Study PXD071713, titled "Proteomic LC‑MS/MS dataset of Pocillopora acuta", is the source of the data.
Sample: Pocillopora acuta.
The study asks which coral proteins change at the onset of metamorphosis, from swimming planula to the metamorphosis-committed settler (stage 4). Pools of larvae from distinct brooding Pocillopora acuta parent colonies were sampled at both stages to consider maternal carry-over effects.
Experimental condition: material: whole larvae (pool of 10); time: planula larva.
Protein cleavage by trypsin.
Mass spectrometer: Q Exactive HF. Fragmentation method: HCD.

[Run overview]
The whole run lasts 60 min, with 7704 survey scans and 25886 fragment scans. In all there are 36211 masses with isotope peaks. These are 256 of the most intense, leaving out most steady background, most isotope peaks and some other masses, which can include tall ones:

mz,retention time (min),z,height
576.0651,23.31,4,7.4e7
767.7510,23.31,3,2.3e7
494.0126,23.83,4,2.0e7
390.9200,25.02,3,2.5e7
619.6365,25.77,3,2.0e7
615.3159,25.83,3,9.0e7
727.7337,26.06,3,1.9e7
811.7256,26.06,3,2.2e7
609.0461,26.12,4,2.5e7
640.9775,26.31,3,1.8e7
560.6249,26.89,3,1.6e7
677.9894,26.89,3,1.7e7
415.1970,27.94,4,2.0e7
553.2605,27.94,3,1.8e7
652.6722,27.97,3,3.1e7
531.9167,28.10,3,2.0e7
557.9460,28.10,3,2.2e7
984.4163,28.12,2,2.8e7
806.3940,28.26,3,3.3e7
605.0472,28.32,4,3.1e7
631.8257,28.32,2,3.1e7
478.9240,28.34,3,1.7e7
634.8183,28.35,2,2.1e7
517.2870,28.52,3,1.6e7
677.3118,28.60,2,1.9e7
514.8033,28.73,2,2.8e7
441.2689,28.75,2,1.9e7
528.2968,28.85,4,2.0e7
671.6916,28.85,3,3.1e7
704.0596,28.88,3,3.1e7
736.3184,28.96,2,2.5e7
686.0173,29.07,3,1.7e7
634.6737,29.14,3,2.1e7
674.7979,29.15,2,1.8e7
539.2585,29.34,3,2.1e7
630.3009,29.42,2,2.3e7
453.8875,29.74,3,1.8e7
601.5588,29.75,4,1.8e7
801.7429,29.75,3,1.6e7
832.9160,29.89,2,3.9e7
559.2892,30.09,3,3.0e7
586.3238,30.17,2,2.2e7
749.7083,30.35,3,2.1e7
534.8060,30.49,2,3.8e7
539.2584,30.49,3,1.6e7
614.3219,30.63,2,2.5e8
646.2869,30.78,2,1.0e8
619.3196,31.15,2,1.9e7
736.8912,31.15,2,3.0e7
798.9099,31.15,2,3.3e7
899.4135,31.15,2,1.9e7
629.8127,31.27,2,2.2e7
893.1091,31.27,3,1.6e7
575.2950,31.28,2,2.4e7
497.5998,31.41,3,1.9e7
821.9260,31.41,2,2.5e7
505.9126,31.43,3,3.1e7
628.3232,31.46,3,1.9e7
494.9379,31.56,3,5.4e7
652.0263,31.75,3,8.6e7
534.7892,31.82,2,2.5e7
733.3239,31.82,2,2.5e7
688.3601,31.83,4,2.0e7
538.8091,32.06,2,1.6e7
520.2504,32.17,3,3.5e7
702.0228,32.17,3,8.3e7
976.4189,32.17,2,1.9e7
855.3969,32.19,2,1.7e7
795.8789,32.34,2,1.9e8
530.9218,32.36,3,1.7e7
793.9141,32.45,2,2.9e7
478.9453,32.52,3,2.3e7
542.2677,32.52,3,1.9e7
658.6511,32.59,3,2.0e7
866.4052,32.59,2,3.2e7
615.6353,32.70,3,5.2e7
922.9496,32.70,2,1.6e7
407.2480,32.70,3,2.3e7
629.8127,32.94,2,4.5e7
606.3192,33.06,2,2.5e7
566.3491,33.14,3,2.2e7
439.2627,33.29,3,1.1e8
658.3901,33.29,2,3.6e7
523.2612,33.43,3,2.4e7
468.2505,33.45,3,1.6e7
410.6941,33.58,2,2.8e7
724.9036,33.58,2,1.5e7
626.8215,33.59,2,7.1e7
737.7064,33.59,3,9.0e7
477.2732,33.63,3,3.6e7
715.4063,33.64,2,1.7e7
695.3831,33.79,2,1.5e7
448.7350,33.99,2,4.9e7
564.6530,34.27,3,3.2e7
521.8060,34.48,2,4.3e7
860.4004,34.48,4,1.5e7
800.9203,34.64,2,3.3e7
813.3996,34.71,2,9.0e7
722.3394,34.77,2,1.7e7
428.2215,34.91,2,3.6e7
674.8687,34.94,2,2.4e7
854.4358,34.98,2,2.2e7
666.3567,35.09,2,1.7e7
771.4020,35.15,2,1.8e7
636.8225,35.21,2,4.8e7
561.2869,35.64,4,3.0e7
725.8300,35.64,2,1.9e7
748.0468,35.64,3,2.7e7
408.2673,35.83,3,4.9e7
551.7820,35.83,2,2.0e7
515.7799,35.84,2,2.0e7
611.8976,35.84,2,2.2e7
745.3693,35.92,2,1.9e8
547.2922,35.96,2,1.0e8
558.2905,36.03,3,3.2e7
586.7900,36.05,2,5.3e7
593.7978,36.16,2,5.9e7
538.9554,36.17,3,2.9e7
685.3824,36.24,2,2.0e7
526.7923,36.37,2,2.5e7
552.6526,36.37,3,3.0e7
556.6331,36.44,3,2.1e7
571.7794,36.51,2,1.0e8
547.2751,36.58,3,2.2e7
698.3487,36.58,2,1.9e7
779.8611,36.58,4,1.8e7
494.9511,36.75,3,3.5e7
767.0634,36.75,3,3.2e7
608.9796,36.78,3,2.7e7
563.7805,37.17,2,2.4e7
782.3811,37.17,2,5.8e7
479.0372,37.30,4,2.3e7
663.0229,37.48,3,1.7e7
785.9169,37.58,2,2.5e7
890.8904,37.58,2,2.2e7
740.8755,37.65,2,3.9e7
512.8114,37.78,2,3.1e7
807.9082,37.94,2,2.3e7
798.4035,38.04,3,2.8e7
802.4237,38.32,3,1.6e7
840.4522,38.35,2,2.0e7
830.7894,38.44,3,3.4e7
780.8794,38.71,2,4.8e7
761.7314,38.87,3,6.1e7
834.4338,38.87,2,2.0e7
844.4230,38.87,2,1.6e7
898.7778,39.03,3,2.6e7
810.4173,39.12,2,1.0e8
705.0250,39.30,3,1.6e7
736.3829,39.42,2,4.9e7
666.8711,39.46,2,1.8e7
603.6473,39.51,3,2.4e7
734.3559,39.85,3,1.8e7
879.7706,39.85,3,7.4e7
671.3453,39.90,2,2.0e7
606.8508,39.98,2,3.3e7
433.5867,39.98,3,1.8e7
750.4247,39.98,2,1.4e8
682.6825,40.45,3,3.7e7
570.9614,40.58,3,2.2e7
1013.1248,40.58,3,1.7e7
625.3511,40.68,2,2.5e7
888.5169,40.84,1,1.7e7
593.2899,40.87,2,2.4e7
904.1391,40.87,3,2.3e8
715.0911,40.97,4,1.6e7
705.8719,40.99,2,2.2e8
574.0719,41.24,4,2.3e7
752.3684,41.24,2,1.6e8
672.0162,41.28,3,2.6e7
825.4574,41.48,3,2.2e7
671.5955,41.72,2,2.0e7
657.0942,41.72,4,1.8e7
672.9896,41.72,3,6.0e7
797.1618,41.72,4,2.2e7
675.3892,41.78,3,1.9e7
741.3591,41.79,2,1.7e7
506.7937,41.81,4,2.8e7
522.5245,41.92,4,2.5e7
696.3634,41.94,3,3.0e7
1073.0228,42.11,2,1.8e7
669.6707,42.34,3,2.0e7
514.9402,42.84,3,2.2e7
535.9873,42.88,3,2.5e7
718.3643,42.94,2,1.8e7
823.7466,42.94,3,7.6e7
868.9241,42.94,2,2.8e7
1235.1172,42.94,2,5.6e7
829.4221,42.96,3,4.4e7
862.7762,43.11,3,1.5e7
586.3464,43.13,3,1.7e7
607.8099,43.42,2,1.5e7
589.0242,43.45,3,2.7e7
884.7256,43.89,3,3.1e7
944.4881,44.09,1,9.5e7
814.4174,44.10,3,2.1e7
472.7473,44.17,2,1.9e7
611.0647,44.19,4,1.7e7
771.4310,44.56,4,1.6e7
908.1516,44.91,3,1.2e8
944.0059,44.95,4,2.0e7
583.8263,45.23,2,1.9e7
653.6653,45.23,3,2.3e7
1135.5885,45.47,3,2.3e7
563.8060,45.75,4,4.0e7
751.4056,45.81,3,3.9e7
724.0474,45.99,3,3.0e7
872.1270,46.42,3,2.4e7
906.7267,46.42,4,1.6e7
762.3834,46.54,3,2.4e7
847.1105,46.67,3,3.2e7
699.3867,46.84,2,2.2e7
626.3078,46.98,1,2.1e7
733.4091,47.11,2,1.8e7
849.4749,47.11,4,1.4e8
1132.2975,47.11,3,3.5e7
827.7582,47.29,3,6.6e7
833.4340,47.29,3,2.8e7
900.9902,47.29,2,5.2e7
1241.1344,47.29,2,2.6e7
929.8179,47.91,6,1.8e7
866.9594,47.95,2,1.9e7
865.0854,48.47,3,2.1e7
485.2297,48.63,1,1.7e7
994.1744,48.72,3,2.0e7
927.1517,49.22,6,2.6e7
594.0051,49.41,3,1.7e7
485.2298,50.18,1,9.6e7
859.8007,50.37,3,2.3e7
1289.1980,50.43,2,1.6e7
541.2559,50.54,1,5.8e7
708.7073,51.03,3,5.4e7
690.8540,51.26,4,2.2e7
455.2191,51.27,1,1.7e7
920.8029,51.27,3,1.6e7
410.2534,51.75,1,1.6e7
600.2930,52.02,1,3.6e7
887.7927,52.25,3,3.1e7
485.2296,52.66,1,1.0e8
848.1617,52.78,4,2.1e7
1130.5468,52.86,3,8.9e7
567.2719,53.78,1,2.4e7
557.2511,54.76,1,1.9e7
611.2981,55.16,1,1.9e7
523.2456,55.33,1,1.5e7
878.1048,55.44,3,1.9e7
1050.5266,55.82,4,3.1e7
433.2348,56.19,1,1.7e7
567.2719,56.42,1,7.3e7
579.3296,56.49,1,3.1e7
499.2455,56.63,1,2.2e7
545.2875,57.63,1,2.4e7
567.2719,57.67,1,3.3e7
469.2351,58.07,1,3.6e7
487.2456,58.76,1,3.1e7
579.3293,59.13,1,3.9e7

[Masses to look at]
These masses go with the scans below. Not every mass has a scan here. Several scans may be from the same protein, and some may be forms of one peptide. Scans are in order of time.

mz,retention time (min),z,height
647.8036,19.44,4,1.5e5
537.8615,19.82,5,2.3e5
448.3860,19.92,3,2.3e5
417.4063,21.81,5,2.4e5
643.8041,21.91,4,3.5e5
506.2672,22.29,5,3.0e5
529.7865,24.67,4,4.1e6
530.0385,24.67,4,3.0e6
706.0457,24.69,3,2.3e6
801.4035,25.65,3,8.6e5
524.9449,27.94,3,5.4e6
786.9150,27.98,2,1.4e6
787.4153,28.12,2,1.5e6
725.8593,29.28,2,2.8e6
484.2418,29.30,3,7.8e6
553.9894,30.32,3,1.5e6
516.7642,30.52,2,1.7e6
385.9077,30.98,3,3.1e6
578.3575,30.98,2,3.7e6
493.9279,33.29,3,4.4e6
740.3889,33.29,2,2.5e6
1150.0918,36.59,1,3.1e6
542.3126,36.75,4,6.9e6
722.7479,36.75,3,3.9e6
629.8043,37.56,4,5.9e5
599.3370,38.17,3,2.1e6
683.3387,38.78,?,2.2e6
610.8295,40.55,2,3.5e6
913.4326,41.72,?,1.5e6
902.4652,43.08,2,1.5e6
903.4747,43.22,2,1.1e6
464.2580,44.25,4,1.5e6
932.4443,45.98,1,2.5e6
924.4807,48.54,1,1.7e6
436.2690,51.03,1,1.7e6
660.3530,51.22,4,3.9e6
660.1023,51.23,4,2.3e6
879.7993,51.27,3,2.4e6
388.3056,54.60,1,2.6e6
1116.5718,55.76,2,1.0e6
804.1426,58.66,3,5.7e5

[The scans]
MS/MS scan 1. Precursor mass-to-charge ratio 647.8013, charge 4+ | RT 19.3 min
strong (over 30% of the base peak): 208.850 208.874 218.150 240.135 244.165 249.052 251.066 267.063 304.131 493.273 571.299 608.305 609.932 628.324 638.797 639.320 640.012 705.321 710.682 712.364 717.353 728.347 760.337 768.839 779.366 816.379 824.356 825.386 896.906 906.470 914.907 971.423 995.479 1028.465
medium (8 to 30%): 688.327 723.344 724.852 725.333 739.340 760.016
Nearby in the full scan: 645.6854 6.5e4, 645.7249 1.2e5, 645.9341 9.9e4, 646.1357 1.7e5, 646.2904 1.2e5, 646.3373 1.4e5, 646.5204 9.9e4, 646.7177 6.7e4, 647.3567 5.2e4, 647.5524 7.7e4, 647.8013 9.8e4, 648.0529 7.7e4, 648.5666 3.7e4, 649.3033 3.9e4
Interpretation: EKQFLNYQQEHM(ox)GSKDDFQAK via the M+1 peak
Certainty: good, 90%
Next best: none
From: V-type proton ATPase subunit G (pdam_00020961, A0A3M6TYZ4, Pocillopora damicornis)
Peak annotations: {"218.150": "y2", "240.135": "b2-H2O", "493.273": "y4", "608.305": "y5", "609.932": "y15³⁺", "705.321": "y6-H2O", "760.337": "y13-NH3²⁺", "768.839": "y13²⁺", "824.356": "y14-NH3²⁺", "971.423": "y16²⁺", "995.479": "y9"}

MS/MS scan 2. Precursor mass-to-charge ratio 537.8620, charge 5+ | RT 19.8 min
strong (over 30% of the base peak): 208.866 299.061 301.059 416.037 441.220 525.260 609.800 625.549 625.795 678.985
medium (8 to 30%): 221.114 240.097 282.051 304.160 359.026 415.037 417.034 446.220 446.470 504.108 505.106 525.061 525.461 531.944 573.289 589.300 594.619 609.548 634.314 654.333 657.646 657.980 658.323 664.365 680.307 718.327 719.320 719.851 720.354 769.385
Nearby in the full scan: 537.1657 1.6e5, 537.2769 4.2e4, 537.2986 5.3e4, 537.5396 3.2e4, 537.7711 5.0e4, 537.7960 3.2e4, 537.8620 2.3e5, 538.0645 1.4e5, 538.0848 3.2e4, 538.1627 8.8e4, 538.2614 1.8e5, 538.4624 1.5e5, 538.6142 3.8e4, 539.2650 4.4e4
Interpretation: SVM[+15.9949]NRDGKPM[+15.9949]VGNYRPPCPLHER
Certainty: good, 90%
Next best: none
From: carbonic anhydrase (pdam_00018578, A0A3M6UW47, Pocillopora damicornis)
Peak annotations: {"221.114": "y3²⁺", "304.160": "y2", "441.220": "y3", "525.061": "precursor-CH4SO⁵⁺", "525.260": "precursor-CH4SO⁵⁺ iso1", "525.461": "precursor-CH4SO⁵⁺ iso2", "594.619": "y15³⁺", "634.314": "y10²⁺", "678.985": "b18³⁺", "719.320": "b6", "719.851": "y12²⁺", "720.354": "y12²⁺ iso1", "769.385": "y13²⁺"}

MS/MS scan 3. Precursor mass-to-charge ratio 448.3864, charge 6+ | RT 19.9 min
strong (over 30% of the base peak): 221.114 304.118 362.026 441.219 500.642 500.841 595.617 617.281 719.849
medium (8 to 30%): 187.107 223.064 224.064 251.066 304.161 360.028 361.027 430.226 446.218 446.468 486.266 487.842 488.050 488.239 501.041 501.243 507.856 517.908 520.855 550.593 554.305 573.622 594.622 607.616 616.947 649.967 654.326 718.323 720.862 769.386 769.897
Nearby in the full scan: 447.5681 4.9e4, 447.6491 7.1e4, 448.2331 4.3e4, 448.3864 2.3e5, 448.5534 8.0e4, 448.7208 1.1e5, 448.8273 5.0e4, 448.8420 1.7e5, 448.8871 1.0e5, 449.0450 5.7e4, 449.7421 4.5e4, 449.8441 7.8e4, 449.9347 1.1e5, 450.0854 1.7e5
The same neutral mass as scan 2, in a different charge state and at about the same time. Recurring here: scan 2's y2, y3, y3²⁺, y12²⁺, y13²⁺ and y15³⁺.
Interpretation: SVM[+15.9949]NRDGKPM[+15.9949]VGNYRPPCPLHER
Certainty: good, 90%
Next best: none
From: carbonic anhydrase (pdam_00018578, A0A3M6UW47, Pocillopora damicornis)
Peak annotations: {"187.107": "b2", "221.114": "y3²⁺", "304.161": "y2", "441.219": "y3", "501.243": "b9²⁺", "554.305": "y4", "594.622": "y15³⁺", "719.849": "y12²⁺", "769.386": "y13²⁺"}

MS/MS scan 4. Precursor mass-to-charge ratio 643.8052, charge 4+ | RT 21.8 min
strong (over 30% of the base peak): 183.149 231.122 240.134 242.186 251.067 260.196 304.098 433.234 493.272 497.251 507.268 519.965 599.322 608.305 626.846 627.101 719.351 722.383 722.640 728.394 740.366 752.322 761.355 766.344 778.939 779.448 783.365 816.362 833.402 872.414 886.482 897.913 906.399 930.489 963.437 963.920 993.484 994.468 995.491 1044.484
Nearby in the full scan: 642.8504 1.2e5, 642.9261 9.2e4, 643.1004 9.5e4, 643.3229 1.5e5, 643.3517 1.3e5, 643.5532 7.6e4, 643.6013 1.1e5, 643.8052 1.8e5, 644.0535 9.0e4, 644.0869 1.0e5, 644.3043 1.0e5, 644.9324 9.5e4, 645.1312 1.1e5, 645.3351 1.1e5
Interpretation: EKQFLNYQQEHMGSKDDFQAK via the M+1 peak
Certainty: fair, 75%
Next best: none
From: V-type proton ATPase subunit G (pdam_00020961, A0A3M6TYZ4, Pocillopora damicornis), if the peptide is right
Peak annotations: {"240.134": "b2-H2O", "493.272": "y4", "608.305": "y5", "752.322": "y13-NH3²⁺", "816.362": "y14-NH3²⁺", "833.402": "y7-H2O", "906.399": "y15²⁺", "963.437": "y16²⁺", "995.491": "y9"}

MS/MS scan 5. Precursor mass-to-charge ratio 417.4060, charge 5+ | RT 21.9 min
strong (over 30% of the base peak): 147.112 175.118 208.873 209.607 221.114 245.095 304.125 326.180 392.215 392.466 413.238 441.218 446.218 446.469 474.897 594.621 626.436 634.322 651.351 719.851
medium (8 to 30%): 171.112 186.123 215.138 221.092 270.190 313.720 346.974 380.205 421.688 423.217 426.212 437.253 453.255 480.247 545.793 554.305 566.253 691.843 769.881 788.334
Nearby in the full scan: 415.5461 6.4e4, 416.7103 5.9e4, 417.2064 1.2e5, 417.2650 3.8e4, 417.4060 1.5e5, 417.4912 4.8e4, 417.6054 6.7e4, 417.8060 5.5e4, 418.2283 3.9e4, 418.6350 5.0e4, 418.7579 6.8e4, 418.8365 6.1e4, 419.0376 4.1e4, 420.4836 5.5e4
Interpretation: DGKPM[+15.9949]VGNYRPPCPLHER via the M+1 peak
Certainty: good, 85%
Next best: none
From: carbonic anhydrase (pdam_00018578, A0A3M6UW47, Pocillopora damicornis)
Peak annotations: {"175.118": "y1", "221.114": "y3²⁺", "326.180": "y5²⁺", "423.217": "y10³⁺", "426.212": "y7²⁺", "441.218": "y3", "480.247": "y12³⁺", "554.305": "y4", "594.621": "y15³⁺", "634.322": "y10²⁺", "651.351": "y5", "719.851": "y12²⁺"}

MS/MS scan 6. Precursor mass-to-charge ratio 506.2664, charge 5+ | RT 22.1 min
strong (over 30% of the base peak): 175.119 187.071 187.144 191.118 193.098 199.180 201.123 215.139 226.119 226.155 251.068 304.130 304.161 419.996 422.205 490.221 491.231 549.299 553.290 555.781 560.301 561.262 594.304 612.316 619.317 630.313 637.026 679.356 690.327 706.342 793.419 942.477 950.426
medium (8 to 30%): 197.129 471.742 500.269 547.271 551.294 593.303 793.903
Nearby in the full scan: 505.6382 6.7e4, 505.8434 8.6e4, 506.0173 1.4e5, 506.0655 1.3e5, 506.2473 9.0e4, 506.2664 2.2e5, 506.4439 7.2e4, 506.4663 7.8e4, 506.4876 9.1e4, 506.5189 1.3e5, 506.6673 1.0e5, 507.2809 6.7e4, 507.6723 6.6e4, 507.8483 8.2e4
Interpretation: no peptide assigned

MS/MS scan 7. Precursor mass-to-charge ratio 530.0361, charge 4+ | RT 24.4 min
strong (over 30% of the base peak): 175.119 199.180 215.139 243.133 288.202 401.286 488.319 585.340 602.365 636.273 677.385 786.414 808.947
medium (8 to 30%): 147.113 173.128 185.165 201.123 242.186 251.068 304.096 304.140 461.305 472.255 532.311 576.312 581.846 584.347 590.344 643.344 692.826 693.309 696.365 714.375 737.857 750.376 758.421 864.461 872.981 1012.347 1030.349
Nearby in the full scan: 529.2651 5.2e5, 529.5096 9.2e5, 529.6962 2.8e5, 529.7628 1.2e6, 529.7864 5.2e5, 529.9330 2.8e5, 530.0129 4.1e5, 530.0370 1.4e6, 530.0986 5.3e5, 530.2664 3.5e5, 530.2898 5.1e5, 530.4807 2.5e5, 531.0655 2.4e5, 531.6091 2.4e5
Interpretation: IEEQTNVRLDQISESVKK via the M+1 peak
Certainty: good, 90%
Next best: none
From: V-type proton ATPase subunit G (pdam_00020961, A0A3M6TYZ4, Pocillopora damicornis)
Peak annotations: {"147.113": "y1", "215.139": "a2", "243.133": "b2", "461.305": "y4", "590.344": "y5", "677.385": "y6", "758.421": "y13²⁺", "808.947": "y14²⁺", "864.461": "y15-NH3²⁺", "872.981": "y15²⁺"}

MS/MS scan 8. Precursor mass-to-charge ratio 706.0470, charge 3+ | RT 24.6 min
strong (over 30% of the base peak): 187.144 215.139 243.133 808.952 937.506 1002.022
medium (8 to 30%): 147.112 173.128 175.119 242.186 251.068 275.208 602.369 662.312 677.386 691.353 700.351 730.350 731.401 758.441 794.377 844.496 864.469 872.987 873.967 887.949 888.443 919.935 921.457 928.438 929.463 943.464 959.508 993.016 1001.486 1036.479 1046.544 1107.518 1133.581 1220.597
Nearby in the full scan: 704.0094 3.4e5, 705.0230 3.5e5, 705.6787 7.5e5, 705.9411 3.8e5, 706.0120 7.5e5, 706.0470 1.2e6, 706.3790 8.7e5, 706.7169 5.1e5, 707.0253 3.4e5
Interpretation: IEEQTNVRLDQISESVKK
Certainty: good, 90%
Next best: none
From: V-type proton ATPase subunit G (pdam_00020961, A0A3M6TYZ4, Pocillopora damicornis)
Peak annotations: {"147.112": "y1", "215.139": "a2", "243.133": "b2", "275.208": "y2", "677.386": "y6", "758.441": "y13²⁺", "808.952": "y14²⁺", "864.469": "y15-NH3²⁺", "872.987": "y15²⁺", "921.457": "b16²⁺", "937.506": "y16²⁺", "993.016": "y17-H2O²⁺", "1002.022": "y17²⁺"}

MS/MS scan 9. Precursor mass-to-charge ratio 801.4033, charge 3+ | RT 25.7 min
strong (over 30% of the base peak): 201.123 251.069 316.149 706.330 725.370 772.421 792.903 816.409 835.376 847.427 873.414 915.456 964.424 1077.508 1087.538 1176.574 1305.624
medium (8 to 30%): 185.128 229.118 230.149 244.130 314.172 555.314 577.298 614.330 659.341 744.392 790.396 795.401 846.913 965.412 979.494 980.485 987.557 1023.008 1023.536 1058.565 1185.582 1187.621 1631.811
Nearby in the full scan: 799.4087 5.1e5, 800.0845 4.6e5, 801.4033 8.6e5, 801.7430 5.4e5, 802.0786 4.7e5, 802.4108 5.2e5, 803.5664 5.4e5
Interpretation: LDSQ(deam)KHIDFSLNSPYGGGRPGR
Certainty: tentative, 55%
Next best: LDSQKHIDFSLNSPYGGGRPGR via the M+1 peak [speculative, 30%]
The 1 Da shift has two readings: isotope or deamidation.
From: Small ribosomal subunit protein uS4 (pdam_00018266, A0A3M6UH78, Pocillopora damicornis)
Peak annotations (best match): {"201.123": "a2", "229.118": "b2", "316.149": "b3", "659.341": "y13²⁺", "790.396": "y15²⁺", "795.401": "precursor-H2O³⁺", "846.913": "y16²⁺", "915.456": "y17²⁺", "979.494": "y18²⁺", "1077.508": "b20-NH3²⁺", "1087.538": "y20²⁺"}

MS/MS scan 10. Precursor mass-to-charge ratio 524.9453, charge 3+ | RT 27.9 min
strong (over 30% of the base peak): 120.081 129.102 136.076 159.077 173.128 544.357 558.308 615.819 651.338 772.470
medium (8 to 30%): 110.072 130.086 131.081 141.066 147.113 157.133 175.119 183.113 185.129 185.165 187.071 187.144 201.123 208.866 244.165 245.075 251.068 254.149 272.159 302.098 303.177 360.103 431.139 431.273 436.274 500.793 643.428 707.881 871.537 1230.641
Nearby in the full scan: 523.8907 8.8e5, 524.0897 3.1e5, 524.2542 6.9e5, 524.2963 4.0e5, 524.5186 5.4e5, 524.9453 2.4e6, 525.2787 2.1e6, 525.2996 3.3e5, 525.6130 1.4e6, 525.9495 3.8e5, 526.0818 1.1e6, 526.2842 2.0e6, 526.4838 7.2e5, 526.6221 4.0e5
Interpretation: ASLADDEVEVLKQR
Certainty: firm, 99%
Next best: none
From: Uncharacterized protein (pdam_00015222, A0A3M6TAZ4, Pocillopora damicornis)
Peak annotations: {"131.081": "a2", "141.066": "b2-H2O", "157.133": "int LA-CO", "159.077": "b2", "173.128": "int SL-CO", "175.119": "y1", "183.113": "int SL-H2O", "185.129": "int LA", "187.071": "int AD", "201.123": "int SL", "244.165": "a3", "245.075": "int DE", "254.149": "b3-H2O", "272.159": "b3", "302.098": "int ADD", "303.177": "y2", "360.103": "int DDE", "431.139": "int ADDE", "431.273": "y3", "436.274": "y7²⁺", "500.793": "y8²⁺", "544.357": "y4", "558.308": "y9²⁺", "615.819": "y10²⁺", "643.428": "y5", "651.338": "y11²⁺", "707.881": "y12²⁺", "772.470": "y6", "871.537": "y7", "1230.641": "y10"}

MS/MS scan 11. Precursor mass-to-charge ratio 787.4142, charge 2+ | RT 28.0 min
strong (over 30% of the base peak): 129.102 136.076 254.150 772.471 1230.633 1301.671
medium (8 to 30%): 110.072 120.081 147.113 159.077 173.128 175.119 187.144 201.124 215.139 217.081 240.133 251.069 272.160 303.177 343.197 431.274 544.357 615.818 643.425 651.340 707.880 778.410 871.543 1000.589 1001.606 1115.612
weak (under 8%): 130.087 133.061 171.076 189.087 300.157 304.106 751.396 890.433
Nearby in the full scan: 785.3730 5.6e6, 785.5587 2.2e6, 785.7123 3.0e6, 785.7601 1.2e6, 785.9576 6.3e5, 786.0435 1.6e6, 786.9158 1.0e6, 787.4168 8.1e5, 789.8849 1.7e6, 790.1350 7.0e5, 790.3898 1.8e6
Interpretation: ASLADDEVEVLKQR via the M+1 peak
Certainty: firm, 99%
Next best: none
From: Uncharacterized protein (pdam_00015222, A0A3M6TAZ4, Pocillopora damicornis)
Peak annotations: {"159.077": "b2", "173.128": "int SL-CO", "175.119": "y1", "201.124": "int SL", "254.150": "b3-H2O", "272.160": "b3", "300.157": "int LAD", "303.177": "y2", "343.197": "b4", "431.274": "y3", "544.357": "y4", "615.818": "y10²⁺", "643.425": "y5", "651.340": "y11²⁺", "707.880": "y12²⁺", "751.396": "y13²⁺", "772.471": "y6", "778.410": "precursor-NH3²⁺", "871.543": "y7", "1000.589": "y8", "1115.612": "y9", "1230.633": "y10", "1301.671": "y11"}

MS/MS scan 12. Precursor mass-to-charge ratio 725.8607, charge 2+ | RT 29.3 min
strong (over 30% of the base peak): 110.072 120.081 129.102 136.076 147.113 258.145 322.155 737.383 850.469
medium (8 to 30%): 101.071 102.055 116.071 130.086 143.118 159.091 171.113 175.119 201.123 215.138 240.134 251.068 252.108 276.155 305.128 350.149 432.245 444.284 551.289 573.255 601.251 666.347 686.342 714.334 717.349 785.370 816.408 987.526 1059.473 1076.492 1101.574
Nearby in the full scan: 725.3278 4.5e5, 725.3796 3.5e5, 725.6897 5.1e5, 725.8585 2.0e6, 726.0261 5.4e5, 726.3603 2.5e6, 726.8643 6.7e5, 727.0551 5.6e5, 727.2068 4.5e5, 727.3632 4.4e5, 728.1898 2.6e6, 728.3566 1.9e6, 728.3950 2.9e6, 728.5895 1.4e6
Interpretation: WYNHIASFGVEK
Certainty: firm, 99%
Next best: none
From: Elongation factor 1-beta (pdam_00004461, A0A3M6URP3, Pocillopora damicornis)
Peak annotations: {"102.055": "imm(E)", "110.072": "imm(H)", "120.081": "imm(F)", "129.102": "y1-H2O", "130.086": "y1-NH3", "136.076": "imm(Y)", "147.113": "y1", "159.091": "imm(W)", "252.108": "int NH", "258.145": "y2-H2O", "276.155": "y2", "322.155": "a2", "350.149": "b2", "432.245": "y4", "551.289": "y10²⁺", "573.255": "a4", "601.251": "b4", "666.347": "y6", "686.342": "a5", "714.334": "b5", "717.349": "precursor-NH3²⁺", "737.383": "y7", "785.370": "b6", "850.469": "y8", "987.526": "y9", "1059.473": "b9-NH3", "1076.492": "b9", "1101.574": "y10"}

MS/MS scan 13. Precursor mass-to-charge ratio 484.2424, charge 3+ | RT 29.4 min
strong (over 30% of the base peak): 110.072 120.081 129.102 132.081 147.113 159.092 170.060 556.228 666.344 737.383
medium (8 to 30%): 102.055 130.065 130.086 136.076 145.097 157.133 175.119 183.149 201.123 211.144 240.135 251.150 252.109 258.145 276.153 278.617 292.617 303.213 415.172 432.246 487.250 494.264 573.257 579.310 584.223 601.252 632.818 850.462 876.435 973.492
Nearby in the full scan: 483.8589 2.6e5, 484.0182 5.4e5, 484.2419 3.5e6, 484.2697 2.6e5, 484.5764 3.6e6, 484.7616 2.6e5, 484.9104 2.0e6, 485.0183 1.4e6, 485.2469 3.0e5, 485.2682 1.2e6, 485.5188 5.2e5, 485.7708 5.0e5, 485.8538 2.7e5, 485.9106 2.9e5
The same neutral mass as scan 12, at another charge and at about the same time. Recurring here: scan 12's b4, y1, y2, y4, y6, y7 and y8.
Interpretation: WYNHIASFGVEK
Certainty: firm, 99%
Next best: none
From: Elongation factor 1-beta (pdam_00004461, A0A3M6URP3, Pocillopora damicornis)
Peak annotations: {"102.055": "imm(E)", "110.072": "imm(H)", "120.081": "imm(F)", "129.102": "y1-H2O", "130.086": "y1-NH3", "136.076": "imm(Y)", "147.113": "y1", "159.092": "imm(W)", "251.150": "int HI", "252.109": "int NH", "258.145": "y2-H2O", "276.153": "y2", "292.617": "b4-NH3²⁺", "415.172": "int YNH", "432.246": "y4", "494.264": "y9²⁺", "573.257": "a4", "579.310": "y5", "584.223": "b4-NH3", "601.252": "b4", "632.818": "y11²⁺", "666.344": "y6", "737.383": "y7", "850.462": "y8"}

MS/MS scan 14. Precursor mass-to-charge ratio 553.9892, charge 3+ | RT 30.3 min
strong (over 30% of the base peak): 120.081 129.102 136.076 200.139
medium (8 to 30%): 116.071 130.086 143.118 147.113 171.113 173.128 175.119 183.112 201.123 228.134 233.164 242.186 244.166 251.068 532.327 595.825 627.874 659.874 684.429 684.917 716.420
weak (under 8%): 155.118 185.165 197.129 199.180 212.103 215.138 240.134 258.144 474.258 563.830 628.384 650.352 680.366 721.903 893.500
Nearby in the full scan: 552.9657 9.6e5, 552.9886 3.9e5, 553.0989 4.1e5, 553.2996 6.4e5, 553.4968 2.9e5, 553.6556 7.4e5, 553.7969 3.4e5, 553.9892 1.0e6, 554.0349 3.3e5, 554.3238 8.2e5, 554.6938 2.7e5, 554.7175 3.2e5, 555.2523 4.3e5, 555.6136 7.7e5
Interpretation: NILKGLEQLKM(ox)VEK via the M+1 peak
Certainty: good, 90%
Next best: none
From: 40S ribosomal protein S19 (pdam_00014285, A0A3M6V4U8, Pocillopora damicornis)
Peak annotations: {"129.102": "y1-H2O", "130.086": "y1-NH3", "147.113": "y1", "200.139": "a2", "228.134": "b2", "258.144": "y2-H2O", "563.830": "y10-CH4SO²⁺", "595.825": "y10²⁺", "627.874": "y11-CH4SO²⁺", "650.352": "y5", "659.874": "y11²⁺", "716.420": "y12²⁺"}

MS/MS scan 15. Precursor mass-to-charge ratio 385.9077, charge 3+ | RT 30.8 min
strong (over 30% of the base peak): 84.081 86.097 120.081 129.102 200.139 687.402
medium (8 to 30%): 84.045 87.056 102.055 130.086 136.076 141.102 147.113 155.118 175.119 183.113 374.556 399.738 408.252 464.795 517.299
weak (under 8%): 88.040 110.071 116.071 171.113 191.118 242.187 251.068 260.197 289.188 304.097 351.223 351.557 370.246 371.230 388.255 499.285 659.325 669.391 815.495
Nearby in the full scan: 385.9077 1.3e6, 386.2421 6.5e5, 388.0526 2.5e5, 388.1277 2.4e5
Interpretation: NILKGLEQLK
Certainty: firm, 99%
Next best: none
From: 40S ribosomal protein S19 (pdam_00014285, A0A3M6V4U8, Pocillopora damicornis)
Peak annotations: {"84.045": "imm(E-H2O)", "84.081": "imm(K-NH3)", "86.097": "imm(L/I)", "87.056": "a1", "102.055": "imm(E)", "129.102": "y1-H2O", "130.086": "y1-NH3", "147.113": "y1", "171.113": "int GL", "200.139": "a2", "242.187": "y2-H2O", "260.197": "y2", "370.246": "y3-H2O", "371.230": "y3-NH3", "388.255": "y3", "399.738": "y7-NH3²⁺", "408.252": "y7²⁺", "464.795": "y8²⁺", "499.285": "y4-H2O", "517.299": "y4", "669.391": "y6-H2O", "687.402": "y6", "815.495": "y7"}

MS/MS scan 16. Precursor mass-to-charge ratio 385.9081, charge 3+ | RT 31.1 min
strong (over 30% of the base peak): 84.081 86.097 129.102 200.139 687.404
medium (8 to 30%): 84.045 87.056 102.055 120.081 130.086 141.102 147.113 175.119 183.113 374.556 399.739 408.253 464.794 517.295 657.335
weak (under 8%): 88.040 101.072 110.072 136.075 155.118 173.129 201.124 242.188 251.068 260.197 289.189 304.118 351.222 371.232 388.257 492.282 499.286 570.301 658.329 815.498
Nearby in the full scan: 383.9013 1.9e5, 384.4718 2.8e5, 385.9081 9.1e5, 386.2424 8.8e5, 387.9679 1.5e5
The same precursor as scan 15 and at about the same time. Shared peaks include that scan's y1, y2, y3, y4, y6, y7, y7²⁺ and y8²⁺.
Interpretation: NILKGLEQLK
Certainty: firm, 99%
Next best: none
From: 40S ribosomal protein S19 (pdam_00014285, A0A3M6V4U8, Pocillopora damicornis)
Peak annotations: {"84.045": "imm(E-H2O)", "84.081": "imm(K-NH3)", "86.097": "imm(L/I)", "87.056": "a1", "101.072": "imm(Q)", "102.055": "imm(E)", "129.102": "y1-H2O", "130.086": "y1-NH3", "147.113": "y1", "200.139": "a2", "242.188": "y2-H2O", "260.197": "y2", "371.232": "y3-NH3", "388.257": "y3", "399.739": "y7-NH3²⁺", "408.253": "y7²⁺", "464.794": "y8²⁺", "499.286": "y4-H2O", "517.295": "y4", "687.404": "y6", "815.498": "y7"}

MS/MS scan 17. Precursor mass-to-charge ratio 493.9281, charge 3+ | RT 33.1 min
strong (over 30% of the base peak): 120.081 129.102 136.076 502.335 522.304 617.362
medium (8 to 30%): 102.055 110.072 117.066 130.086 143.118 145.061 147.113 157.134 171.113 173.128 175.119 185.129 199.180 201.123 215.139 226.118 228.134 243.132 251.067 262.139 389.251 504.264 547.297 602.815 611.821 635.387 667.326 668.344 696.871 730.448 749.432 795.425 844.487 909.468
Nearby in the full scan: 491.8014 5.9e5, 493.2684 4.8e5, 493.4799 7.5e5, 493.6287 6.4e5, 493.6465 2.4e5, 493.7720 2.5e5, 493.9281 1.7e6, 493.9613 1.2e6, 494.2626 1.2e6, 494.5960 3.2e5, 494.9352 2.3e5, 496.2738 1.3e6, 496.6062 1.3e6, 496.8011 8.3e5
Interpretation: SGLEALNKYLEDK
Certainty: firm, 99%
Next best: none
From: Elongation factor 1-beta (pdam_00004461, A0A3M6URP3, Pocillopora damicornis)
Peak annotations: {"102.055": "imm(E)", "117.066": "a2", "129.102": "y1-H2O", "130.086": "y1-NH3", "136.076": "imm(Y)", "145.061": "b2", "147.113": "y1", "262.139": "y2", "504.264": "y4", "547.297": "y9²⁺", "602.815": "y10-H2O²⁺", "611.821": "y10²⁺", "667.326": "y5", "696.871": "y12²⁺", "795.425": "y6", "909.468": "y7"}

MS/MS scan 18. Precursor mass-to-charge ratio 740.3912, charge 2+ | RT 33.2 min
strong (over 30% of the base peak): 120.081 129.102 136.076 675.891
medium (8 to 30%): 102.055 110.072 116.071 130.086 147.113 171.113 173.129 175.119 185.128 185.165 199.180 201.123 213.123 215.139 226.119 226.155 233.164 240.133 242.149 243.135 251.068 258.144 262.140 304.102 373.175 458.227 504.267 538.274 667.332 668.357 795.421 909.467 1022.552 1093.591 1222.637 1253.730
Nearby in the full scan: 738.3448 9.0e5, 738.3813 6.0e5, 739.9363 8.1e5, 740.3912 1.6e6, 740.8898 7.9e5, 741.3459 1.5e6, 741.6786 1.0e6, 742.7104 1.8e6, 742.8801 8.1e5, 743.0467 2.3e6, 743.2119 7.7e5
Same neutral mass as scan 17, at another charge and at about the same time. The peaks in common include that scan's y1, y2, y4, y5, y6 and y7.
Interpretation: SGLEALNKYLEDK
Certainty: firm, 99%
Next best: none
From: Elongation factor 1-beta (pdam_00004461, A0A3M6URP3, Pocillopora damicornis)
Peak annotations: {"102.055": "imm(E)", "129.102": "y1-H2O", "130.086": "y1-NH3", "136.076": "imm(Y)", "147.113": "y1", "240.133": "b3-H2O", "258.144": "b3", "262.140": "y2", "373.175": "y3-H2O", "458.227": "b5", "504.267": "y4", "667.332": "y5", "668.357": "y11²⁺", "795.421": "y6", "909.467": "y7", "1022.552": "y8", "1093.591": "y9", "1222.637": "y10"}

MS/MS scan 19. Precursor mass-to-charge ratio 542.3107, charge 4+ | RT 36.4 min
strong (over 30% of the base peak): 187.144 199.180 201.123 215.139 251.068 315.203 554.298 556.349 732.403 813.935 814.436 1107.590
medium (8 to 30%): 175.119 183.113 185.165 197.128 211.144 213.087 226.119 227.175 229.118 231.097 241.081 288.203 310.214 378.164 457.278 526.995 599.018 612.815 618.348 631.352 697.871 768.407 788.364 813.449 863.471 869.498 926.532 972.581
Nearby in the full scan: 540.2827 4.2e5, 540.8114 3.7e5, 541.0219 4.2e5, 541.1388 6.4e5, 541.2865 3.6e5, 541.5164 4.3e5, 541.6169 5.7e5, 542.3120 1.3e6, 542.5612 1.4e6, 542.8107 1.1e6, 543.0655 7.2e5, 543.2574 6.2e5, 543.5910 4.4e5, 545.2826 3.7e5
Interpretation: LLTLVYDIKPELHQNLRT
Certainty: good, 90%
Next best: none
From: V-type proton ATPase subunit G (pdam_00020961, A0A3M6TYZ4, Pocillopora damicornis)
Peak annotations: {"199.180": "a2", "227.175": "b2", "310.214": "b3-H2O", "378.164": "int VYD", "554.298": "y9²⁺", "618.348": "y10²⁺", "631.352": "y5", "732.403": "y12²⁺", "768.407": "y6", "813.935": "y13²⁺", "814.436": "y13²⁺ iso1", "863.471": "y14²⁺", "1107.590": "y9"}

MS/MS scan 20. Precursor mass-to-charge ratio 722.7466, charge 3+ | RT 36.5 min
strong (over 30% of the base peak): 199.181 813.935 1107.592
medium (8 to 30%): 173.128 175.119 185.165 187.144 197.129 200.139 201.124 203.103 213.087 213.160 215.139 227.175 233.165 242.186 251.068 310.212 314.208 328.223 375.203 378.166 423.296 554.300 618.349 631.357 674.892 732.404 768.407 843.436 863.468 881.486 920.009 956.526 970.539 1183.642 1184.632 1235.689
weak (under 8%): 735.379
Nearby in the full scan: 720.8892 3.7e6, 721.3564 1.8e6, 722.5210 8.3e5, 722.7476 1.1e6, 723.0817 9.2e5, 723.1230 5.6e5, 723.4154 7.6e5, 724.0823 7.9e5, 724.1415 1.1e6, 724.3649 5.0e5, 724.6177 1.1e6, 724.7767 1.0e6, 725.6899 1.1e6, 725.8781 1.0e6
Same neutral mass as scan 19, at another charge and at about the same time. Recurring here: that scan's y5, y6, y9, y9²⁺, y10²⁺, y12²⁺, y13²⁺ and y14²⁺.
Interpretation: LLTLVYDIKPELHQNLRT
Certainty: firm, 99%
Next best: none
From: V-type proton ATPase subunit G (pdam_00020961, A0A3M6TYZ4, Pocillopora damicornis)
Peak annotations: {"185.165": "int LV-CO", "187.144": "int LT-CO", "197.129": "int LT-H2O", "199.181": "a2", "213.160": "int LV", "215.139": "int LT", "227.175": "b2", "242.186": "int IK", "310.212": "b3-H2O", "314.208": "int TLV", "328.223": "b3", "378.166": "int VYD", "423.296": "b4-H2O", "554.300": "y9²⁺", "618.349": "y10²⁺", "631.357": "y5", "674.892": "y11²⁺", "732.404": "y12²⁺", "768.407": "y6", "813.935": "y13²⁺", "863.468": "y14²⁺", "881.486": "y7", "920.009": "y15²⁺", "970.539": "y16²⁺", "1107.592": "y9", "1235.689": "y10"}

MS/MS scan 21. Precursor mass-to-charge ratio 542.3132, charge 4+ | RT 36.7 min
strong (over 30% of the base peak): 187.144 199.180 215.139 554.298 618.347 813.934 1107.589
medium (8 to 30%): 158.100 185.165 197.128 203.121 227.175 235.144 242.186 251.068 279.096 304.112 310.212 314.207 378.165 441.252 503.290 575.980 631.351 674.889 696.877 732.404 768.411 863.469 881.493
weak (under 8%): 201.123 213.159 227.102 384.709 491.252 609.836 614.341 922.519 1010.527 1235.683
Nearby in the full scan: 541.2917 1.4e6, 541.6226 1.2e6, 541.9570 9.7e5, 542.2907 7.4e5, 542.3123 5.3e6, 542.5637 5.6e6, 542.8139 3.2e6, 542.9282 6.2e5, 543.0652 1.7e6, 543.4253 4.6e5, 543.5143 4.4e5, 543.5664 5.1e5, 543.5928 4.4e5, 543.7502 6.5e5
Same neutral mass as scan 20, at another charge and at about the same time. Recurring here: that scan's y9, y9²⁺, y10, y10²⁺, y11²⁺, y12²⁺, y13²⁺ and y14²⁺.
Interpretation: LLTLVYDIKPELHQNLRT
Certainty: firm, 99%
Next best: none
From: V-type proton ATPase subunit G (pdam_00020961, A0A3M6TYZ4, Pocillopora damicornis)
Peak annotations: {"185.165": "int LV-CO", "187.144": "int LT-CO", "197.128": "int LT-H2O", "199.180": "a2", "213.159": "int LV", "215.139": "int LT", "227.102": "int PE", "227.175": "b2", "242.186": "int IK", "279.096": "int YD", "310.212": "b3-H2O", "314.207": "int TLV", "378.165": "int VYD", "384.709": "y6²⁺", "441.252": "y7²⁺", "491.252": "int LVYD", "503.290": "y4", "554.298": "y9²⁺", "575.980": "y14³⁺", "609.836": "y10-NH3²⁺", "618.347": "y10²⁺", "631.351": "y5", "674.889": "y11²⁺", "732.404": "y12²⁺", "768.411": "y6", "813.934": "y13²⁺", "863.469": "y14²⁺", "881.493": "y7", "1107.589": "y9", "1235.683": "y10"}

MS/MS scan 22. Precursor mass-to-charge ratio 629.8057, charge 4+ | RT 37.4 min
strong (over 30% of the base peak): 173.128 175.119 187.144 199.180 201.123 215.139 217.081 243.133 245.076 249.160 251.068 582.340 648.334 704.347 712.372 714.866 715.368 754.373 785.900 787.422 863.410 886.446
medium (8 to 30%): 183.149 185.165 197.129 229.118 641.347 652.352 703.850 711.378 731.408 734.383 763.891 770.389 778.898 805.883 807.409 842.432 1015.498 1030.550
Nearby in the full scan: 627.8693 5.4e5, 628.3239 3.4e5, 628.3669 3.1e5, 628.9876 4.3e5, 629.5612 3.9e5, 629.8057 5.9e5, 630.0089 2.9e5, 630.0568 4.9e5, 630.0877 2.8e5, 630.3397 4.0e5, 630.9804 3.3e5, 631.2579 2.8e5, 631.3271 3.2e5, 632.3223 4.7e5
Interpretation: DELEDTEIFQLEFDKTSDKGR via the M+1 peak
Certainty: good, 90%
Next best: none
From: Fascin (pdam_00005405, A0A3M6U3G6, Pocillopora damicornis)
Peak annotations: {"175.119": "y1", "217.081": "a2", "245.076": "b2", "648.334": "y11²⁺", "703.850": "y12-NH3²⁺", "704.347": "y12-NH3²⁺ iso1", "712.372": "y12²⁺", "785.900": "y13²⁺", "842.432": "y14²⁺"}

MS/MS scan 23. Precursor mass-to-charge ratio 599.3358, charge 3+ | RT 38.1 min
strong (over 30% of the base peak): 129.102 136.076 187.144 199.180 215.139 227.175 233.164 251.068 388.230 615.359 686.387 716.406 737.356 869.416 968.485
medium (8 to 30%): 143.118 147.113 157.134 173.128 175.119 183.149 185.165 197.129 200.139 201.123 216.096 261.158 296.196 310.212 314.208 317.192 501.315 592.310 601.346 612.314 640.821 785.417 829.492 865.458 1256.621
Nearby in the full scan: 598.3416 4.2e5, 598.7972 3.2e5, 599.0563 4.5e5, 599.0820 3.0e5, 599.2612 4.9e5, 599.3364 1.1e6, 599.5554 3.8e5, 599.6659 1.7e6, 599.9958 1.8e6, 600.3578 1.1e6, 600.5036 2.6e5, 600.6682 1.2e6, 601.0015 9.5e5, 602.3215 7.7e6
Compared with scan 20, the neutral mass is about 370.23 Da lighter. The peaks in common include scan 20's b2. Shifted by that mass, divided by the ion's charge: that scan's y9 to 737.356 (y6 here), y10 to 865.458 (y7 here), y16²⁺ to 785.417 (y13²⁺ here).
Interpretation: LLTLVYDIKPELHQN
Certainty: good, 85%
Next best: none
From: V-type proton ATPase subunit G (pdam_00020961, A0A3M6TYZ4, Pocillopora damicornis)
Peak annotations: {"136.076": "imm(Y)", "199.180": "a2", "227.175": "b2", "296.196": "int TLV-H2O", "310.212": "b3-H2O", "314.208": "int TLV", "737.356": "y6", "785.417": "y13²⁺", "865.458": "y7", "1256.621": "y10"}

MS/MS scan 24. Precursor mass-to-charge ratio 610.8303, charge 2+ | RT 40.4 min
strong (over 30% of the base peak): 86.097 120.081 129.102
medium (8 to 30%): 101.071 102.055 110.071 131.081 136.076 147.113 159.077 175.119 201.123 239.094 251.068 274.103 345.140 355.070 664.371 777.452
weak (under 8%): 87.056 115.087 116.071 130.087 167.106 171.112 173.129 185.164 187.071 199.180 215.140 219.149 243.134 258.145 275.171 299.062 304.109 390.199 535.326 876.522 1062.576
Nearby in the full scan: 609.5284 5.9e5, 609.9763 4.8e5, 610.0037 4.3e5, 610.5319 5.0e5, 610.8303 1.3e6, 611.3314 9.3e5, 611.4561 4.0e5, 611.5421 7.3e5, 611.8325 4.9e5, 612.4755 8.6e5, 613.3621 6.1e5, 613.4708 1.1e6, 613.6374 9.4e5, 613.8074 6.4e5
Interpretation: SADAVLEFLQK
Certainty: firm, 99%
Next best: none
From: Thioredoxin domain-containing protein (pdam_00020748, A0A3M6TB41, Pocillopora damicornis)
Peak annotations: {"86.097": "imm(L/I)", "101.071": "imm(Q)", "102.055": "imm(E)", "120.081": "imm(F)", "129.102": "y1-H2O", "130.087": "y1-NH3", "131.081": "a2", "147.113": "y1", "159.077": "b2", "171.112": "int AV", "187.071": "int AD", "215.140": "int LE-CO", "243.134": "int LE", "258.145": "y2-NH3", "274.103": "b3", "275.171": "y2", "345.140": "b4", "535.326": "y4", "664.371": "y5", "777.452": "y6", "876.522": "y7", "1062.576": "y9"}

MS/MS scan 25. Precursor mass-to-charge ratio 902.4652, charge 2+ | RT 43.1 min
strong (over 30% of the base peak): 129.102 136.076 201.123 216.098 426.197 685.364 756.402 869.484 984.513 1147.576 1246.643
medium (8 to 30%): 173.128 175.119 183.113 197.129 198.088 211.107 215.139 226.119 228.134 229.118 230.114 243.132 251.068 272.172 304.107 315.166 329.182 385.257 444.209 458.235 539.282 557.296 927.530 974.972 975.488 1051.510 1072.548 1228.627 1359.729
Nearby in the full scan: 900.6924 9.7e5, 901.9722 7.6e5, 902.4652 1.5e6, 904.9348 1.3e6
Interpretation: EVSQIVYDLAGGIGERP via the M+1 peak
Certainty: firm, 99%
Next best: none
From: Phosphoacetylglucosamine mutase (PMEA_00010693, A0AAU9VSI4, Pocillopora meandrina)
Peak annotations: {"136.076": "imm(Y)", "198.088": "int SQ-H2O", "201.123": "a2", "211.107": "b2-H2O", "216.098": "int SQ", "228.134": "int GGI", "229.118": "b2", "272.172": "y2", "315.166": "int VSQ", "329.182": "int SQI", "426.197": "b4-H2O", "444.209": "b4", "458.235": "y4", "539.282": "b5-H2O", "557.296": "b5", "685.364": "y7", "756.402": "y8", "869.484": "y9", "984.513": "y10", "1147.576": "y11", "1228.627": "y12-H2O", "1246.643": "y12", "1359.729": "y13"}

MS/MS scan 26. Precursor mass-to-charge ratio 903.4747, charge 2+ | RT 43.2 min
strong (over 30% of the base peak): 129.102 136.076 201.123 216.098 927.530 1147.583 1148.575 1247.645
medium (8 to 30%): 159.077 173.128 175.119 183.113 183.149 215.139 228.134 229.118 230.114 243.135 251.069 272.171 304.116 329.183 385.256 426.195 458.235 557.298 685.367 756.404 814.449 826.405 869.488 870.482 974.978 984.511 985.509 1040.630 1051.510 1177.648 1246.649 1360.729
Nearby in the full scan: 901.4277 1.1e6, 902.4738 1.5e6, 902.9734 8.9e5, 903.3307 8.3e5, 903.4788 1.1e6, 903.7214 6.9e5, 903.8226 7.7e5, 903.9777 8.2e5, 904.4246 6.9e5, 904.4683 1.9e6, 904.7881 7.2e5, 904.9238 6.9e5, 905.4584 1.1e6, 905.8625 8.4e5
Interpretation: EVSQIVYDLAGGIGERP via the M+3 peak
Certainty: firm, 99%
Next best: none
From: Phosphoacetylglucosamine mutase (PMEA_00010693, A0AAU9VSI4, Pocillopora meandrina)
Peak annotations: {"136.076": "imm(Y)", "201.123": "a2", "228.134": "int GGI", "229.118": "b2", "272.171": "y2", "329.183": "int SQI", "426.195": "b4-H2O", "458.235": "y4", "557.298": "b5", "685.367": "y7", "756.404": "y8", "869.488": "y9", "984.511": "y10", "985.509": "y10 iso1", "1147.583": "y11", "1246.649": "y12", "1247.645": "y12 iso1"}

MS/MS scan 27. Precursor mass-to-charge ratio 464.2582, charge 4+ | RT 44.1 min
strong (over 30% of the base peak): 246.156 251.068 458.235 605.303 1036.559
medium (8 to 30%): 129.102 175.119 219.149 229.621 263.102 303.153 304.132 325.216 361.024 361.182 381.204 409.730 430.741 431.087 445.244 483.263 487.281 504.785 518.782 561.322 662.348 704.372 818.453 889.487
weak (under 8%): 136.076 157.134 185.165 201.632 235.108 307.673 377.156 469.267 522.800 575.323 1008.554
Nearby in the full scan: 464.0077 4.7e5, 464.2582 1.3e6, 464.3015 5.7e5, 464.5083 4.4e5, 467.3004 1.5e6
Interpretation: RKGTIFDFAIVFPDAR via the M+1 peak
Certainty: good, 90%
Next best: none
Peak annotations: {"175.119": "y1", "229.621": "y4²⁺", "235.108": "int FD-CO", "246.156": "y2", "263.102": "int FD", "303.153": "y5²⁺", "361.182": "y3", "409.730": "b7²⁺", "458.235": "y4", "483.263": "b8²⁺", "518.782": "b9²⁺", "575.323": "b10²⁺", "605.303": "y5", "704.372": "y6", "818.453": "b7", "1036.559": "b9"}

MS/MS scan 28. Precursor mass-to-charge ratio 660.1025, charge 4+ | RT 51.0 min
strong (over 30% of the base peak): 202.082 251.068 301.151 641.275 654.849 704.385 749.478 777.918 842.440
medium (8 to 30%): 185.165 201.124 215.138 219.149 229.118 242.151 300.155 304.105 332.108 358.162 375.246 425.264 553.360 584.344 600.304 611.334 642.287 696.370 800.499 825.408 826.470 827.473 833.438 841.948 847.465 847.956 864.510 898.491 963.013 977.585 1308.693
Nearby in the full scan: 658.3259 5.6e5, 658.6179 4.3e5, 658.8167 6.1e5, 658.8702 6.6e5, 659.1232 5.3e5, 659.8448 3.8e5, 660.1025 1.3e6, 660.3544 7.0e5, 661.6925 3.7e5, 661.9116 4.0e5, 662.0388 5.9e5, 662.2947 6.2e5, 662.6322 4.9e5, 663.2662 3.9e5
Interpretation: SNVLADIELQFVSDELDPVKHLR
Certainty: firm, 99%
Next best: none
From: SEA domain-containing protein (pdam_00004269, A0A3M6T8T6, Pocillopora damicornis)
Peak annotations: {"201.124": "int DI-CO", "202.082": "b2", "229.118": "int DI", "242.151": "int LQ", "300.155": "int LAD", "301.151": "b3", "332.108": "int SDE", "358.162": "int DIE", "375.246": "y6²⁺", "425.264": "y3", "553.360": "y4", "600.304": "b6", "611.334": "y10²⁺", "654.849": "y11²⁺", "704.385": "y12²⁺", "749.478": "y6", "777.918": "y13²⁺", "825.408": "b8-NH3", "833.438": "y14-NH3²⁺", "841.948": "y14²⁺", "864.510": "y7", "898.491": "y15²⁺", "963.013": "y16²⁺", "977.585": "y8", "1308.693": "y11"}

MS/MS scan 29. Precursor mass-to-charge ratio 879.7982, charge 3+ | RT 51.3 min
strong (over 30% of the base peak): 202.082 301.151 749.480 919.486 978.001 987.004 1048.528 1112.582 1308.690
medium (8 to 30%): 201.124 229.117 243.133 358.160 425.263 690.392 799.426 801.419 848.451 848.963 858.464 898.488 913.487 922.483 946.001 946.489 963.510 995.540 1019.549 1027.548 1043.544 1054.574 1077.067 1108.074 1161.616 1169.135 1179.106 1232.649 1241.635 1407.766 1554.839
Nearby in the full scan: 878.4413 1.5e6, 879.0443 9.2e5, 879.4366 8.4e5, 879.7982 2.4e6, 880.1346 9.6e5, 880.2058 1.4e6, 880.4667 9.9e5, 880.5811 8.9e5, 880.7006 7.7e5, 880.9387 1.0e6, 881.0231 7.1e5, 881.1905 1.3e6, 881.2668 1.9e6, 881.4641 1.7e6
The same neutral mass as scan 28, in a different charge state and at about the same time. The peaks in common include scan 28's b2, b3, y3, y6, y11 and y15²⁺.
Interpretation: SNVLADIELQFVSDELDPVKHLR
Certainty: firm, 99%
Next best: none
From: SEA domain-containing protein (pdam_00004269, A0A3M6T8T6, Pocillopora damicornis)
Peak annotations: {"201.124": "int DI-CO", "202.082": "b2", "229.117": "int DI", "243.133": "int IE", "301.151": "b3", "358.160": "int DIE", "425.263": "y3", "749.480": "y6", "898.488": "y15²⁺", "1019.549": "y17²⁺", "1077.067": "y18²⁺", "1112.582": "y19²⁺", "1169.135": "y20²⁺", "1308.690": "y11", "1407.766": "y12", "1554.839": "y13"}

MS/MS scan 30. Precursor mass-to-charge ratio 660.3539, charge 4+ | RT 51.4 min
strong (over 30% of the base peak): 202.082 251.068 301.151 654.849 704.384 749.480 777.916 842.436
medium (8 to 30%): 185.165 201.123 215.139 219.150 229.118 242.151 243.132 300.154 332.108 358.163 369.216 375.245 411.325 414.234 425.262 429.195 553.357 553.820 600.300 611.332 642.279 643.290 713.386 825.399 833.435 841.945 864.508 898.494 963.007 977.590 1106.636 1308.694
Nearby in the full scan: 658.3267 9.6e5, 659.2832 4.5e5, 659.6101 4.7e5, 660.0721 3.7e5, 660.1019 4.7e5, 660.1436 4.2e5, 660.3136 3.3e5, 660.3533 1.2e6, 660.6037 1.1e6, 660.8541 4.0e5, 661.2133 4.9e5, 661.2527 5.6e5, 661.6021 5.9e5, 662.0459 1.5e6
Interpretation: SNVLADIELQFVSDELDPVKHLR via the M+1 peak
Certainty: firm, 99%
Next best: none
From: SEA domain-containing protein (pdam_00004269, A0A3M6T8T6, Pocillopora damicornis)
Peak annotations: {"201.123": "int DI-CO", "202.082": "b2", "215.139": "int IE-CO", "229.118": "int DI", "242.151": "int LQ", "243.132": "int IE", "300.154": "int LAD", "301.151": "b3", "332.108": "int SDE", "358.163": "int DIE", "375.245": "y6²⁺", "414.234": "b4", "425.262": "y3", "553.357": "y4", "553.820": "y9²⁺", "600.300": "b6", "611.332": "y10²⁺", "654.849": "y11²⁺", "704.384": "y12²⁺", "713.386": "b7", "749.480": "y6", "777.916": "y13²⁺", "825.399": "b8-NH3", "833.435": "y14-NH3²⁺", "841.945": "y14²⁺", "842.436": "b8", "864.508": "y7", "898.494": "y15²⁺", "963.007": "y16²⁺", "977.590": "y8", "1106.636": "y9", "1308.694": "y11"}

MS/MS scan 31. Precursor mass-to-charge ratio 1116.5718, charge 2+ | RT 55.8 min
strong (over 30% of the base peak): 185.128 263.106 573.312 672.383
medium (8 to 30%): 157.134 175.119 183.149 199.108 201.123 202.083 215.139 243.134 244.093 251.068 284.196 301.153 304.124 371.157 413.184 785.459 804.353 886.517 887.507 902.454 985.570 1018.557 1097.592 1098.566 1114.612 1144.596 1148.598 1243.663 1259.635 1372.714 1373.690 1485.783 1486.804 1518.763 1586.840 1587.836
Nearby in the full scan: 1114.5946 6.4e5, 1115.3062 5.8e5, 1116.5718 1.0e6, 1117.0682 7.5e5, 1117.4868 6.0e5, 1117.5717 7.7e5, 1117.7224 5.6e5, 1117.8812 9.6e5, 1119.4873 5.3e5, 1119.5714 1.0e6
Interpretation: SNVLADIELQFVSDELDPVK via the M+1 peak
Certainty: tentative, 60%
Next best: none
From: SEA domain-containing protein (pdam_00004269, A0A3M6T8T6, Pocillopora damicornis), if the peptide is right
Peak annotations: {"202.083": "b2", "301.153": "b3", "902.454": "y8", "1148.598": "y10", "1259.635": "y11-NH3", "1372.714": "y12-NH3", "1518.763": "y13"}

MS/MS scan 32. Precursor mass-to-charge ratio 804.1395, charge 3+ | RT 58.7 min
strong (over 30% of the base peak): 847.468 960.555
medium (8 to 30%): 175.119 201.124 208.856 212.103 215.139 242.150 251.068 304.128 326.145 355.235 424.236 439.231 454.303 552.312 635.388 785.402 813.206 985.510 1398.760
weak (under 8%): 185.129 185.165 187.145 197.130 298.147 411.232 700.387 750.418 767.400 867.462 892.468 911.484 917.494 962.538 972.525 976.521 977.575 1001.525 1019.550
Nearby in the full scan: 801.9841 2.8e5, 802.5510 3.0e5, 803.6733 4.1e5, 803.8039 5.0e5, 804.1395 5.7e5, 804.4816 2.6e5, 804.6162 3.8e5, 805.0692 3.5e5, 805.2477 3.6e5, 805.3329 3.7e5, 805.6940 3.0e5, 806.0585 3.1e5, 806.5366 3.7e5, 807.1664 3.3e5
Interpretation: LIKSLEAARGNGTSMISLIIPPK via the M+1 peak
Certainty: tentative, 45%
Next best: LIKSLEAARGN(deam)GTSMISLIIPPK [speculative, 10%]
The 1 Da shift has two readings: isotope or deamidation.
From: Eukaryotic peptide chain release factor subunit 1 (pdam_00014428, A0A3M6U771, Pocillopora damicornis), if the peptide is right
Peak annotations (best match): {"454.303": "y4", "1019.550": "y20-NH3²⁺", "1398.760": "b14"}

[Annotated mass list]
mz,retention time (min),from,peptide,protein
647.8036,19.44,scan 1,EKQFLNYQQEHM(ox)GSKDDFQAK via the M+1 peak,V-type proton ATPase subunit G (A0A3M6TYZ4)
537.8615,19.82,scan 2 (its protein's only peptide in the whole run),SVM[+15.9949]NRDGKPM[+15.9949]VGNYRPPCPLHER,carbonic anhydrase (A0A3M6UW47) (rests on one peptide)
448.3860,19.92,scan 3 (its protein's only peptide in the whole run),SVM[+15.9949]NRDGKPM[+15.9949]VGNYRPPCPLHER,carbonic anhydrase (A0A3M6UW47) (rests on one peptide)
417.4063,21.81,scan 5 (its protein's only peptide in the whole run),DGKPM[+15.9949]VGNYRPPCPLHER via the M+1 peak,carbonic anhydrase (A0A3M6UW47) (rests on one peptide)
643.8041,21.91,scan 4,EKQFLNYQQEHMGSKDDFQAK via the M+1 peak (uncertain),"V-type proton ATPase subunit G (A0A3M6TYZ4), if the peptide is right"
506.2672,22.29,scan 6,unknown,-
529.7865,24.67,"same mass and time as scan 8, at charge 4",IEEQTNVRLDQISESVKK,V-type proton ATPase subunit G (A0A3M6TYZ4)
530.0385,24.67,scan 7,IEEQTNVRLDQISESVKK via the M+1 peak,V-type proton ATPase subunit G (A0A3M6TYZ4)
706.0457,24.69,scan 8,IEEQTNVRLDQISESVKK,V-type proton ATPase subunit G (A0A3M6TYZ4)
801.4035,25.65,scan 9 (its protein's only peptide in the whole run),LDSQ(deam)KHIDFSLNSPYGGGRPGR (uncertain),Small ribosomal subunit protein uS4 (A0A3M6UH78) (rests on one peptide)
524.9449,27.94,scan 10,ASLADDEVEVLKQR,Uncharacterized protein (A0A3M6TAZ4)
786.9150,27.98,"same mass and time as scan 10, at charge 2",ASLADDEVEVLKQR,Uncharacterized protein (A0A3M6TAZ4)
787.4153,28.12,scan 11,ASLADDEVEVLKQR via the M+1 peak,Uncharacterized protein (A0A3M6TAZ4)
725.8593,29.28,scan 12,WYNHIASFGVEK,Elongation factor 1-beta (A0A3M6URP3)
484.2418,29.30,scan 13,WYNHIASFGVEK,Elongation factor 1-beta (A0A3M6URP3)
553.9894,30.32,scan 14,NILKGLEQLKM(ox)VEK via the M+1 peak,40S ribosomal protein S19 (A0A3M6V4U8)
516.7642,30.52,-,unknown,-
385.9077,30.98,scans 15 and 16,NILKGLEQLK,40S ribosomal protein S19 (A0A3M6V4U8)
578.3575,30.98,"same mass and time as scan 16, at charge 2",NILKGLEQLK,40S ribosomal protein S19 (A0A3M6V4U8)
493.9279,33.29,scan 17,SGLEALNKYLEDK,Elongation factor 1-beta (A0A3M6URP3)
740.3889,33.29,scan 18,SGLEALNKYLEDK,Elongation factor 1-beta (A0A3M6URP3)
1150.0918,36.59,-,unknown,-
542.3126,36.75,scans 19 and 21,LLTLVYDIKPELHQNLRT,V-type proton ATPase subunit G (A0A3M6TYZ4)
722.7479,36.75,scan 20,LLTLVYDIKPELHQNLRT,V-type proton ATPase subunit G (A0A3M6TYZ4)
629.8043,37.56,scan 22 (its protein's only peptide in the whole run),DELEDTEIFQLEFDKTSDKGR via the M+1 peak,Fascin (A0A3M6U3G6) (rests on one peptide)
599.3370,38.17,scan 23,LLTLVYDIKPELHQN,V-type proton ATPase subunit G (A0A3M6TYZ4)
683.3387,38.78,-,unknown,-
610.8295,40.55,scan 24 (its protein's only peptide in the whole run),SADAVLEFLQK,Thioredoxin domain-containing protein (A0A3M6TB41) (rests on one peptide)
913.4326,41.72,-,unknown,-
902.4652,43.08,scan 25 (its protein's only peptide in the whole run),EVSQIVYDLAGGIGERP via the M+1 peak,Phosphoacetylglucosamine mutase (A0AAU9VSI4) (rests on one peptide)
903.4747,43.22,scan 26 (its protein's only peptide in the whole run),EVSQIVYDLAGGIGERP via the M+3 peak,Phosphoacetylglucosamine mutase (A0AAU9VSI4) (rests on one peptide)
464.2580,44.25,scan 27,RKGTIFDFAIVFPDAR via the M+1 peak,-
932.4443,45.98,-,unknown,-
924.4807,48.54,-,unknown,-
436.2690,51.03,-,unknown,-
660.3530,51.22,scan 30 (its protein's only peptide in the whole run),SNVLADIELQFVSDELDPVKHLR via the M+1 peak,SEA domain-containing protein (A0A3M6T8T6) (rests on one peptide)
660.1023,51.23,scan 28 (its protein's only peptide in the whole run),SNVLADIELQFVSDELDPVKHLR,SEA domain-containing protein (A0A3M6T8T6) (rests on one peptide)
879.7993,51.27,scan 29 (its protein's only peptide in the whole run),SNVLADIELQFVSDELDPVKHLR,SEA domain-containing protein (A0A3M6T8T6) (rests on one peptide)
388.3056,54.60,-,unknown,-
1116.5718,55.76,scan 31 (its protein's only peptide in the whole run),SNVLADIELQFVSDELDPVK via the M+1 peak (uncertain),"SEA domain-containing protein (A0A3M6T8T6), if the peptide is right (rests on one peptide)"
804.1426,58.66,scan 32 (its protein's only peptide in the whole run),LIKSLEAARGNGTSMISLIIPPK via the M+1 peak (only a guess),"Eukaryotic peptide chain release factor subunit 1 (A0A3M6U771), if the peptide is right (rests on one peptide)"

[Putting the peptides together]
- Scans 1, 7, 8, 19, 20, 21 and 23: 4 peptides of V-type proton ATPase subunit G (pdam_00020961, A0A3M6TYZ4, Pocillopora damicornis). These scans cover residues 52-90 and 99-116 of its 116 residues. Scan 4 may belong here too.
- Scans 2, 3 and 5: 2 peptides of carbonic anhydrase (pdam_00018578, A0A3M6UW47, Pocillopora damicornis). These scans cover residues 110-132 of its 138 residues.
- Scans 12, 13, 17 and 18: 2 peptides of Elongation factor 1-beta (pdam_00004461, A0A3M6URP3, Pocillopora damicornis). These scans cover residues 10-22 and 55-66 of its 223 residues.
- Scans 14, 15 and 16: 2 peptides of 40S ribosomal protein S19 (pdam_00014285, A0A3M6V4U8, Pocillopora damicornis). These scans cover residues 135-148 of its 170 residues.